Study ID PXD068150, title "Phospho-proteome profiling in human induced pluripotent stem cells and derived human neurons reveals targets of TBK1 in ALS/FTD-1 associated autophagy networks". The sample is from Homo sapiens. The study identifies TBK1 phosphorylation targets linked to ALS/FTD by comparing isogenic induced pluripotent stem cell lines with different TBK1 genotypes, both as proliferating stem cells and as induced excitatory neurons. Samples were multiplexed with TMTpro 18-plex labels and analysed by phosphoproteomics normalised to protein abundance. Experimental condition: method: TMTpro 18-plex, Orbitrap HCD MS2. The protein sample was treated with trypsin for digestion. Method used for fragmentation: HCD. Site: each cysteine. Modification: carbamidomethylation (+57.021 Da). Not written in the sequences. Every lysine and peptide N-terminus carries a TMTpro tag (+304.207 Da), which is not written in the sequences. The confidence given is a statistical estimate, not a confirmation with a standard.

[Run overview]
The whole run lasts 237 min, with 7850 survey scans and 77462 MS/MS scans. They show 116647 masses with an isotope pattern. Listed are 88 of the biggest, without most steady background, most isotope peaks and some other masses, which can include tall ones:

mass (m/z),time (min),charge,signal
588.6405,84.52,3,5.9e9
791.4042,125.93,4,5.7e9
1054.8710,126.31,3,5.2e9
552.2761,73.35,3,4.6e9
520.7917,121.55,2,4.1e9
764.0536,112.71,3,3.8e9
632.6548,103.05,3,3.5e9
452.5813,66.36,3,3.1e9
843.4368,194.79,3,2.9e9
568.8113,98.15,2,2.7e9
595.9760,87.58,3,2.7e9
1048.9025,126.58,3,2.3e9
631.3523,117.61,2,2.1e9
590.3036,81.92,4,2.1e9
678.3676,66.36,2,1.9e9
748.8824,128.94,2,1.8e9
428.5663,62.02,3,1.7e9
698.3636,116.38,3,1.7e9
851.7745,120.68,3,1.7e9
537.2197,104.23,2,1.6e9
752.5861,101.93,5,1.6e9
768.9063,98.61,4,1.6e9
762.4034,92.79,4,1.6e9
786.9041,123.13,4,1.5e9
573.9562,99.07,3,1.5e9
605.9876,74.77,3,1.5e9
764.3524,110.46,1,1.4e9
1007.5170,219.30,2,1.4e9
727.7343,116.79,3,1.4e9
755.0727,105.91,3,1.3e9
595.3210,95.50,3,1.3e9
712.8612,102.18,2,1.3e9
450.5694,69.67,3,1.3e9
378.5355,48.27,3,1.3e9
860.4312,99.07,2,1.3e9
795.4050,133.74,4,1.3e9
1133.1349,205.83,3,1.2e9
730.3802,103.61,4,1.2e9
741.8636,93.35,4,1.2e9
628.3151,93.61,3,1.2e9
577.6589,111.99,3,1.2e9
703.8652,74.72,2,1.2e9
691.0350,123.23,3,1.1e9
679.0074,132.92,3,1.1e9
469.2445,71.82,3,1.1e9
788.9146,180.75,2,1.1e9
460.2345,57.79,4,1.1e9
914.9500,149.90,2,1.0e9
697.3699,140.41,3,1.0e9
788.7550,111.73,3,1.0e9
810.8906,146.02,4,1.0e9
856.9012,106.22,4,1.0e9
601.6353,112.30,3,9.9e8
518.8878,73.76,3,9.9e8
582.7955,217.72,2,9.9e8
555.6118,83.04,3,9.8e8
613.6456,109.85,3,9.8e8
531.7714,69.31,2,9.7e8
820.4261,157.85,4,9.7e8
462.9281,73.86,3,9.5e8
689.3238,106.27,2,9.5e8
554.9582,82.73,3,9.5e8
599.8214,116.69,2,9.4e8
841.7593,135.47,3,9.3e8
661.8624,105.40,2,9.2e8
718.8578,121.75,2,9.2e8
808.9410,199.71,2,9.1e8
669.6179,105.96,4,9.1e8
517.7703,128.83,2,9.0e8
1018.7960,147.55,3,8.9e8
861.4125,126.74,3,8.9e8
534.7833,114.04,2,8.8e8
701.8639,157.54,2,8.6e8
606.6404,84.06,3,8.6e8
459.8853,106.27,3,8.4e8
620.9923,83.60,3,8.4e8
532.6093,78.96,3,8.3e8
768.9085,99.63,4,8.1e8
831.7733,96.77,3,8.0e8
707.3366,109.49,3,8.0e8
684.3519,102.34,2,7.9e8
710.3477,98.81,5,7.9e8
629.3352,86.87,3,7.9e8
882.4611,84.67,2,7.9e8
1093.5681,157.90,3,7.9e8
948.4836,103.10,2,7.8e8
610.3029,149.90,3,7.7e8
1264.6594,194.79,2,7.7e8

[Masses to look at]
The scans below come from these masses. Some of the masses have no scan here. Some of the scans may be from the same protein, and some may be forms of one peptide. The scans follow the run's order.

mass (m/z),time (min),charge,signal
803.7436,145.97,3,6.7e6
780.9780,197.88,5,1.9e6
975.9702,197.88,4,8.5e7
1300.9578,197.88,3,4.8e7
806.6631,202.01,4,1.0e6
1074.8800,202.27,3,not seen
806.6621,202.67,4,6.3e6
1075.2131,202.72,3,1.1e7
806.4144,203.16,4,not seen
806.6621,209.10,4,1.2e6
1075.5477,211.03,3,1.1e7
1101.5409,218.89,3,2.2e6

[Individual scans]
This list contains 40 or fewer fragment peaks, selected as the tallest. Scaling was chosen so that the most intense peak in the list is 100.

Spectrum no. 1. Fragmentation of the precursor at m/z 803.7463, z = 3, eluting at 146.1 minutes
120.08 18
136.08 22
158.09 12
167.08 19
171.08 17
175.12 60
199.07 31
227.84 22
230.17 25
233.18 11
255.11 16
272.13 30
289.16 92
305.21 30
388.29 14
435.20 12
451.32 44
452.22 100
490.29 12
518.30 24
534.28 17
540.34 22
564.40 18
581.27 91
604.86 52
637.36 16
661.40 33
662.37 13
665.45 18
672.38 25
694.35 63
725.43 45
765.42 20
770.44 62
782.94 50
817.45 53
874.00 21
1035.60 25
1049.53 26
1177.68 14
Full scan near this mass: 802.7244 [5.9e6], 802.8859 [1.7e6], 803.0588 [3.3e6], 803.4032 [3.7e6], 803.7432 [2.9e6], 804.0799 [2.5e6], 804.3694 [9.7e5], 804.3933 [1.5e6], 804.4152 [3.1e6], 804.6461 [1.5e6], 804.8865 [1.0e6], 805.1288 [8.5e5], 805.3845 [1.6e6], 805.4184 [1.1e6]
Matched peaks:
imm(F)	120.08
intact tag	305.21
y1	451.32
b3	490.29
y7^2	518.30
y2	564.40
b4	637.36
y3	665.45
b5	765.42
y7	1035.60
b9-H3PO4	1049.53
Rank 1: AGGFQGSGT(+79.97)PEPGSETLK at M+1
Confidence: 50%
Competing matches: AGGFQGS(+79.97)GTPEPGSETLK at M+1 (35%)
Source protein: Sal-like protein 4 (SALL4, Q9UJQ4)

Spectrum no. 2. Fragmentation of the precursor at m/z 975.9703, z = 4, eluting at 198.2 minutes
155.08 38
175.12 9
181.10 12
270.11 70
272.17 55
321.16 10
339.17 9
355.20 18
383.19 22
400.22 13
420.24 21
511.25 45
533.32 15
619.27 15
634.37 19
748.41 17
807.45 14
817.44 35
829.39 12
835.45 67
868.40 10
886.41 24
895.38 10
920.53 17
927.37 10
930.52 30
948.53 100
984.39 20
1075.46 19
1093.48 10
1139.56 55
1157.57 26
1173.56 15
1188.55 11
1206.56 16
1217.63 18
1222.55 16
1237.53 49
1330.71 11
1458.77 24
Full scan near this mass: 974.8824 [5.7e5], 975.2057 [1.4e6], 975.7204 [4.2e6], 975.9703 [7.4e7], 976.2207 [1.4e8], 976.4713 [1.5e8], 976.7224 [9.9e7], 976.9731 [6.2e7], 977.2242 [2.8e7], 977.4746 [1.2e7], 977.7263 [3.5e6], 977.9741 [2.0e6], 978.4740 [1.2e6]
Matched peaks:
int(PG)	155.08
y1	175.12
int(PGD)	270.11
y2	272.17
int(PGPS)	339.17
int(GSLP)	355.20
int(LPGD)	383.19
b1	420.24
int(PGDLQ)	511.25
b2	533.32
y11^2	619.27
b3	634.37
b5	748.41
a6	807.45
b6-H2O	817.44
y7-H3PO4	829.39
b6	835.45
y8-H3PO4	886.41
a7	920.53
y7	927.37
b7-H2O	930.52
b7	948.53
y8	984.39
y11-H3PO4	1139.56
b10	1217.63
y11	1237.53
b11	1330.71
b12	1458.77
Rank 1: DLTGGSLPGDLQPGPSPESEGGPTLPGVGPNYNS(+79.97)PR
Confidence: 90%
Source protein: Sal-like protein 4 (SALL4, Q9UJQ4)

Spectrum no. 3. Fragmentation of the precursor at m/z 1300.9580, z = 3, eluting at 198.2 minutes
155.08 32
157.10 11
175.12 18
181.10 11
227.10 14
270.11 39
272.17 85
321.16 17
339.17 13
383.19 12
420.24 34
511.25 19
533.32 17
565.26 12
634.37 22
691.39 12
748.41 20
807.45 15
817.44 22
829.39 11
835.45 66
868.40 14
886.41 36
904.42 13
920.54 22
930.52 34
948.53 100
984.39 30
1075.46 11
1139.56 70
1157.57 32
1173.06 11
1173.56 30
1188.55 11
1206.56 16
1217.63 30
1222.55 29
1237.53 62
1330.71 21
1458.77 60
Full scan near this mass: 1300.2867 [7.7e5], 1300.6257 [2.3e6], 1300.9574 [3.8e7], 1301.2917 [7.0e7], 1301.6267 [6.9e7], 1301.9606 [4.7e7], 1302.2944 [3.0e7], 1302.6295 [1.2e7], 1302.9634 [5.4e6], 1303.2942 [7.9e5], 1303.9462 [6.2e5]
Same neutral mass as scan 2, in a different charge state and at about the same time. The peaks in common include that scan's b7, b10, b11, b12, y1, y2, y8 and y11.
Matched peaks:
int(PG)	155.08
int(GV)	157.10
y1	175.12
int(PE)	227.10
int(PGD)	270.11
y2	272.17
int(PGPS)	339.17
int(LPGD)	383.19
b1	420.24
int(PGDLQ)	511.25
b2	533.32
int(PGPSPE)	565.26
b3	634.37
b4	691.39
b5	748.41
a6	807.45
b6-H2O	817.44
y7-H3PO4	829.39
b6	835.45
y8-H3PO4	886.41
a7	920.54
b7-H2O	930.52
b7	948.53
y8	984.39
y11-H3PO4	1139.56
y24-H3PO4^2	1173.06
b10	1217.63
y11	1237.53
b11	1330.71
b12	1458.77
Rank 1: DLTGGSLPGDLQPGPSPESEGGPTLPGVGPNYNS(+79.97)PR
Confidence: 90%
Source protein: Sal-like protein 4 (SALL4, Q9UJQ4)

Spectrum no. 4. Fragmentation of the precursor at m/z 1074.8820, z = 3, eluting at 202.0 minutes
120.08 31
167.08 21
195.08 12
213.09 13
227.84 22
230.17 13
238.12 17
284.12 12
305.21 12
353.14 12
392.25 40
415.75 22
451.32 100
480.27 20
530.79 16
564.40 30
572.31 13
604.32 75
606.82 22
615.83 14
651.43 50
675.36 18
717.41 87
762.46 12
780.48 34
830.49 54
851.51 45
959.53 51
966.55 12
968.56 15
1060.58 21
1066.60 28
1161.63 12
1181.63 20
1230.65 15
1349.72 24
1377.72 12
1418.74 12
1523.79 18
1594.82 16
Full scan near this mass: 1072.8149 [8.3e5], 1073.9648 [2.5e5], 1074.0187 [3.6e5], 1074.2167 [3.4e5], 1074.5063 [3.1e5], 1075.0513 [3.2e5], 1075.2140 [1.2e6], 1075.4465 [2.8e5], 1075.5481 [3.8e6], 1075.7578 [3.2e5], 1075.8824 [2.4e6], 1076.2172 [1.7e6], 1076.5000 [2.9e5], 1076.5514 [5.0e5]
Matched peaks:
imm(F)	120.08
int(PD)	213.09
intact tag	305.21
b1	392.25
y1	451.32
y2	564.40
b3	604.32
y3	651.43
b4	717.41
y4-H2O	762.46
y4	780.48
b5	830.49
y5	851.51
b6	959.53
b7	1060.58
y7	1066.60
b8	1161.63
b9-H2O	1230.65
b10-H2O	1377.72
b11	1523.79
b12	1594.82
Rank 1: SPDILETTSFQALS(+79.97)PANSQAESIK
Confidence: 95%
Source protein: Sal-like protein 4 (SALL4, Q9UJQ4)

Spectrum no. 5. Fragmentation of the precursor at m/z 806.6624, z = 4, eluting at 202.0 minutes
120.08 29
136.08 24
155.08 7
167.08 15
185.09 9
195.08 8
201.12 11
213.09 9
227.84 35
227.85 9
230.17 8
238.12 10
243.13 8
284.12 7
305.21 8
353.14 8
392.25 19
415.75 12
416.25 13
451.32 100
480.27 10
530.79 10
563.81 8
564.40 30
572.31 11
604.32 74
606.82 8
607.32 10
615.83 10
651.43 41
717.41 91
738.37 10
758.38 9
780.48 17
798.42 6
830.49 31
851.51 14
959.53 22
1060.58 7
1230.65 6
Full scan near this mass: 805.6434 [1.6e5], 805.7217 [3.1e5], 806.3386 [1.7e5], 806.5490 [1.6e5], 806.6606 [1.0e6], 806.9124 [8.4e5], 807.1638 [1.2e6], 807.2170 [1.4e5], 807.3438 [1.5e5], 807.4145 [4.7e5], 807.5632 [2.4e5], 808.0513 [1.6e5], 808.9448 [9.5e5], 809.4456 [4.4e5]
Matched peaks:
imm(F)	120.08
int(SP-H2O)	167.08
int(SP)	185.09
int(LS)	201.12
int(PD)	213.09
int(LE)	243.13
intact tag	305.21
b1	392.25
y1	451.32
y2	564.40
b3	604.32
y3	651.43
b4	717.41
y4	780.48
b5	830.49
y5	851.51
b6	959.53
b7	1060.58
b9-H3PO4	1230.65
Rank 1: SPDILETT(+79.97)SFQALSPANSQAESIK at M+1
Confidence: 35%
Competing matches: SPDILETTSFQALS(+79.97)PAN(+0.98)SQAESIK (25%); SPDILETTSFQ(+0.98)ALS(+79.97)PANSQAESIK (10%); SPDILETTS(+79.97)FQALSPANSQAESIK at M+1 (10%)
Source protein: Sal-like protein 4 (SALL4, Q9UJQ4)

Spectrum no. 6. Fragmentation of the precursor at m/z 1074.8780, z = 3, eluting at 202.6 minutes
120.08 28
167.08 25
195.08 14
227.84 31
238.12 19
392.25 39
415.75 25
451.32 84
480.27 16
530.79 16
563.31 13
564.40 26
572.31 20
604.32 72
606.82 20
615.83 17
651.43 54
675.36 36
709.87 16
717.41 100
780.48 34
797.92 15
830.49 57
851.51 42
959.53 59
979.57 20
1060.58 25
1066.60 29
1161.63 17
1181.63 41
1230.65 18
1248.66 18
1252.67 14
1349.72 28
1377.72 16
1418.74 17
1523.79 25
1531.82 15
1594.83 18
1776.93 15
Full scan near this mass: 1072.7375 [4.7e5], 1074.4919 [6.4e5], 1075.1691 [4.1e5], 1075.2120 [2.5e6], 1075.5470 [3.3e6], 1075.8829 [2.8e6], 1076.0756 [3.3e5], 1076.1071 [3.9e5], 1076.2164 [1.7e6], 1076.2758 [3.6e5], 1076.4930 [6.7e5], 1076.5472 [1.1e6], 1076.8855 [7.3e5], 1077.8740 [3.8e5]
The same precursor as scan 4. Shared peaks include scan 4's b11, b12, y1, y2, y3, y4, y5 and y7.
Matched peaks:
imm(F)	120.08
b1	392.25
y1	451.32
y2	564.40
b3	604.32
y3	651.43
b4	717.41
y4	780.48
b5	830.49
y5	851.51
b6	959.53
y6	979.57
b7	1060.58
y7	1066.60
b8	1161.63
b9-H2O	1230.65
b9	1248.66
b10-H2O	1377.72
b11	1523.79
b12	1594.83
b14-H3PO4	1776.93
Rank 1: SPDILETTSFQALS(+79.97)PANSQAESIK
Confidence: 90%
Source protein: Sal-like protein 4 (SALL4, Q9UJQ4)

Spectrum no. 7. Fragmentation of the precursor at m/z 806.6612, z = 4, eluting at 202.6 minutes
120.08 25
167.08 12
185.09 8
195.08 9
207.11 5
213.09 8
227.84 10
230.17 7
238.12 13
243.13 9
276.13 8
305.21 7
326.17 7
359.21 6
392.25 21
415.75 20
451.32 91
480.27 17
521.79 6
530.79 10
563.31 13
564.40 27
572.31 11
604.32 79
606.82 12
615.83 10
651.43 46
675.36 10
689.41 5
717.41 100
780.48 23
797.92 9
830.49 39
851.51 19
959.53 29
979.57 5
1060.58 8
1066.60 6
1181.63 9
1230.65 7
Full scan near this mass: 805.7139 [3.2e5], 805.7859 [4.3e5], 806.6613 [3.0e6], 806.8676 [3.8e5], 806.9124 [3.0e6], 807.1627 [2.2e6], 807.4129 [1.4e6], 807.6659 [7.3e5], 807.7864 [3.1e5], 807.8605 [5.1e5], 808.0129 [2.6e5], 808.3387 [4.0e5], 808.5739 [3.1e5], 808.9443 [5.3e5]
Relative to scan 4, the neutral mass is about 0.99 Da heavier. Recurring here: scan 4's b6, b7, y1, y2, y3, y4, y5 and y7.
Matched peaks:
imm(F)	120.08
int(PD-CO)	185.09
int(PD)	213.09
int(LE)	243.13
int(FQ)	276.13
intact tag	305.21
int(PDI)	326.17
b1	392.25
y1	451.32
y2	564.40
b3	604.32
y3	651.43
y10^2	675.36
a4	689.41
b4	717.41
y4	780.48
b5	830.49
y5	851.51
b6	959.53
y6	979.57
b7	1060.58
y7	1066.60
y8	1181.63
b9-H2O	1230.65
Rank 1: SPDILETTSFQALS(+79.97)PAN(+0.98)SQAESIK
Confidence: 90%
Source protein: Sal-like protein 4 (SALL4, Q9UJQ4)

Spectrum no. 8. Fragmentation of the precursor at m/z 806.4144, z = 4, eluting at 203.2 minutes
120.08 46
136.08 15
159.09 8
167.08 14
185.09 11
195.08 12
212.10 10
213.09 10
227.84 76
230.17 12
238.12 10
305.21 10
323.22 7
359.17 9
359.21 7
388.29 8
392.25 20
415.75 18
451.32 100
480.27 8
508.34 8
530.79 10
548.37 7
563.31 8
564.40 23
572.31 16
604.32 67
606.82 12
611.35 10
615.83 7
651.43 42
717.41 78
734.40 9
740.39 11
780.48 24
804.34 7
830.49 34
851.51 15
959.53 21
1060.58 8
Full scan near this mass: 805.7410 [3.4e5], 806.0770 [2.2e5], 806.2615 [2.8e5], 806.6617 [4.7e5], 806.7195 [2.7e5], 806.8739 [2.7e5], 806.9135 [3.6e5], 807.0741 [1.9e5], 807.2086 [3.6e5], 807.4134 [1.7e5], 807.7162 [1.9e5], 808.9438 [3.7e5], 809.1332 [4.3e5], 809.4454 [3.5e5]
The same neutral mass as scan 4, in a different charge state. A modification may sit on another residue here, which would move the fragments between the two sites. Recurring here: scan 4's b5, b6, b7, y1, y2, y3, y4 and y5.
Matched peaks:
imm(F)	120.08
int(SP-H2O)	167.08
int(SP)	185.09
int(PD)	213.09
intact tag	305.21
b1	392.25
y1	451.32
y2	564.40
b3	604.32
y3	651.43
b4	717.41
y4	780.48
b5	830.49
y5	851.51
b6	959.53
b7	1060.58
Rank 1: SPDILETT(+79.97)SFQALSPANSQAESIK
Confidence: 55%
Competing matches: SPDILETTS(+79.97)FQALSPANSQAESIK (20%); SPDILETTSFQALS(+79.97)PANSQAESIK (10%)
Source protein: Sal-like protein 4 (SALL4, Q9UJQ4)

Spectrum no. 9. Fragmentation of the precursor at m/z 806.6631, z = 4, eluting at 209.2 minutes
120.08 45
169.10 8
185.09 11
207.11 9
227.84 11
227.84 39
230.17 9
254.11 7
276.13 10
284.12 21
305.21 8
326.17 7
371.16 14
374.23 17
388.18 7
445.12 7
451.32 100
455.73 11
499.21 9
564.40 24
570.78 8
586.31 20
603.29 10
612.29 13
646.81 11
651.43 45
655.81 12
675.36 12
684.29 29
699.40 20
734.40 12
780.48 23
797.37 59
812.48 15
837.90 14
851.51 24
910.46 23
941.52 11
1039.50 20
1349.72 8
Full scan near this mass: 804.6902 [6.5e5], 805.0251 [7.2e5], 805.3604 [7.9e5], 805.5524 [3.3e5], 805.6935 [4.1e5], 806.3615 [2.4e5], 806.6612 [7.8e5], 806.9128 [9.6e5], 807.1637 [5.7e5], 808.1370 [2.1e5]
Same precursor as scan 7, but 7 min later. A modification may sit on another residue here, which would move the fragments between the two sites. Shared peaks include that scan's y1, y2, y3, y4, y5 and y10^2.
Matched peaks:
imm(F)	120.08
int(PA)	169.10
int(SP)	185.09
int(FQ)	276.13
int(PAN(+0.98))	284.12
intact tag	305.21
int(PDI)	326.17
int(SPAN(+0.98))	371.16
y1	451.32
int(PAN(+0.98)SQ)	499.21
y2	564.40
b3-H3PO4	586.31
y3	651.43
y10^2	675.36
b3	684.29
b4-H3PO4	699.40
y4	780.48
b4	797.37
b5-H3PO4	812.48
y5	851.51
b5	910.46
b6-H3PO4	941.52
b6	1039.50
y10	1349.72
Rank 1: S(+79.97)PDILETTSFQALSPAN(+0.98)SQAESIK
Confidence: 75%
Competing matches: S(+79.97)PDILETTSFQALSPANSQ(+0.98)AESIK (15%)
Source protein: Sal-like protein 4 (SALL4, Q9UJQ4)

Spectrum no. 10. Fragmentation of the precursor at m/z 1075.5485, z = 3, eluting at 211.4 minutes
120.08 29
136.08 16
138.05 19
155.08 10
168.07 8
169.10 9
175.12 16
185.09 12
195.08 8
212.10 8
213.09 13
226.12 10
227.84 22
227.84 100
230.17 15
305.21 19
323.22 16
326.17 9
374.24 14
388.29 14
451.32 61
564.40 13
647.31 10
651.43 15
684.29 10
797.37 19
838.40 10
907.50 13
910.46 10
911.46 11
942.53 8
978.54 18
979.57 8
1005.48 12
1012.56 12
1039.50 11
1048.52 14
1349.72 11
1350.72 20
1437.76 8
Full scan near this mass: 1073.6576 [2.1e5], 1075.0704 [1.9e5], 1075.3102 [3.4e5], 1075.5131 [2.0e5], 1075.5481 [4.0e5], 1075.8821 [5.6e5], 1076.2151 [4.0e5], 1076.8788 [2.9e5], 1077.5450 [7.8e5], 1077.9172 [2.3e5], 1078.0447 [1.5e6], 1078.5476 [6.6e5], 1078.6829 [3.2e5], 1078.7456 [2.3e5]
Matched peaks:
imm(F)	120.08
intact tag	305.21
int(PDI)	326.17
y1	451.32
y2	564.40
y3	651.43
b3	684.29
b4	797.37
b5	910.46
b5+i	911.46
y6	979.57
b6	1039.50
y10	1349.72
y10+i	1350.72
Rank 1: S(+79.97)PDILETTSFQALSPAN(+0.98)SQAESIK at M+1
Confidence: 80%
Source protein: Sal-like protein 4 (SALL4, Q9UJQ4), if the peptide is right

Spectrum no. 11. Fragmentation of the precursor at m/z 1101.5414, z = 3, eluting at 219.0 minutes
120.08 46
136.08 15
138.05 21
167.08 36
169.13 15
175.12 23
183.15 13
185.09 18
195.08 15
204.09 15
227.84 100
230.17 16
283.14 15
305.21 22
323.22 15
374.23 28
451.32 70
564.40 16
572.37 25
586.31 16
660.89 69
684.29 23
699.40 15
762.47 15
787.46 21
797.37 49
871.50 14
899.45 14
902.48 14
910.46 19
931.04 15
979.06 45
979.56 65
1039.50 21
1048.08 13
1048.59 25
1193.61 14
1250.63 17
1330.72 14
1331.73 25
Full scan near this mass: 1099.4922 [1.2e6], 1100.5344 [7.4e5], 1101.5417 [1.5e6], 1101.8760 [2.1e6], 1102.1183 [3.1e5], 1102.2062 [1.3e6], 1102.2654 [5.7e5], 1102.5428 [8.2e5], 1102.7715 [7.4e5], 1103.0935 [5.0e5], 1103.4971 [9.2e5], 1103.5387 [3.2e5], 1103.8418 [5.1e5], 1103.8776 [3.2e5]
Relative to scan 4, the neutral mass is about 79.98 Da heavier. Shared peaks include that scan's y1 and y2. Shifted by that mass: scan 4's b3 to 684.29, b4 to 797.37, b5 to 910.46, b6 to 1039.50.
Matched peaks:
imm(F)	120.08
int(PAN)	283.14
intact tag	305.21
y1	451.32
y2	564.40
b3-H3PO4	586.31
b3	684.29
b4-H3PO4	699.40
y4-H3PO4	762.47
b4	797.37
b5	910.46
b6	1039.50
y7-H3PO4	1048.59
y10-H3PO4	1330.72
Rank 1: S(+79.97)PDILETTSFQALSPANSQAES(+79.97)IK
Confidence: 80%
Competing matches: S(+79.97)PDILETTSFQALSPANS(+79.97)QAESIK (10%)
Source protein: Sal-like protein 4 (SALL4, Q9UJQ4)

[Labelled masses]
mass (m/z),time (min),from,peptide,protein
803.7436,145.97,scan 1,AGGFQGSGT(+79.97)PEPGSETLK at M+1 (site uncertain),SALL4
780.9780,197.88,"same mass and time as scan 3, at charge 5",DLTGGSLPGDLQPGPSPESEGGPTLPGVGPNYNS(+79.97)PR,SALL4
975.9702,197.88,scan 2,DLTGGSLPGDLQPGPSPESEGGPTLPGVGPNYNS(+79.97)PR,SALL4
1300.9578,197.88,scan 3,DLTGGSLPGDLQPGPSPESEGGPTLPGVGPNYNS(+79.97)PR,SALL4
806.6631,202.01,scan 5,SPDILETT(+79.97)SFQALSPANSQAESIK at M+1 (modification uncertain),SALL4
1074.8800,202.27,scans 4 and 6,SPDILETTSFQALS(+79.97)PANSQAESIK,SALL4
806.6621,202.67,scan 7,SPDILETTSFQALS(+79.97)PAN(+0.98)SQAESIK,SALL4
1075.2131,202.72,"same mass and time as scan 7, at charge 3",SPDILETTSFQALS(+79.97)PAN(+0.98)SQAESIK,SALL4
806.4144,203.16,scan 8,SPDILETT(+79.97)SFQALSPANSQAESIK (site uncertain),SALL4
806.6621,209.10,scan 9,S(+79.97)PDILETTSFQALSPAN(+0.98)SQAESIK (uncertain),SALL4
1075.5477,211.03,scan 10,S(+79.97)PDILETTSFQALSPAN(+0.98)SQAESIK at M+1 (uncertain),"SALL4, if the peptide is right"
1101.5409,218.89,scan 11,S(+79.97)PDILETTSFQALSPANSQAES(+79.97)IK (site uncertain),SALL4

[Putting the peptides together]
- Scans 1, 2, 3, 4, 5, 6, 7, 8, 9 and 11: 3 peptides of Sal-like protein 4 (SALL4, Q9UJQ4). These scans cover residues 497-550 and 776-799 of its 1053 residues. Scan 10 may belong here too.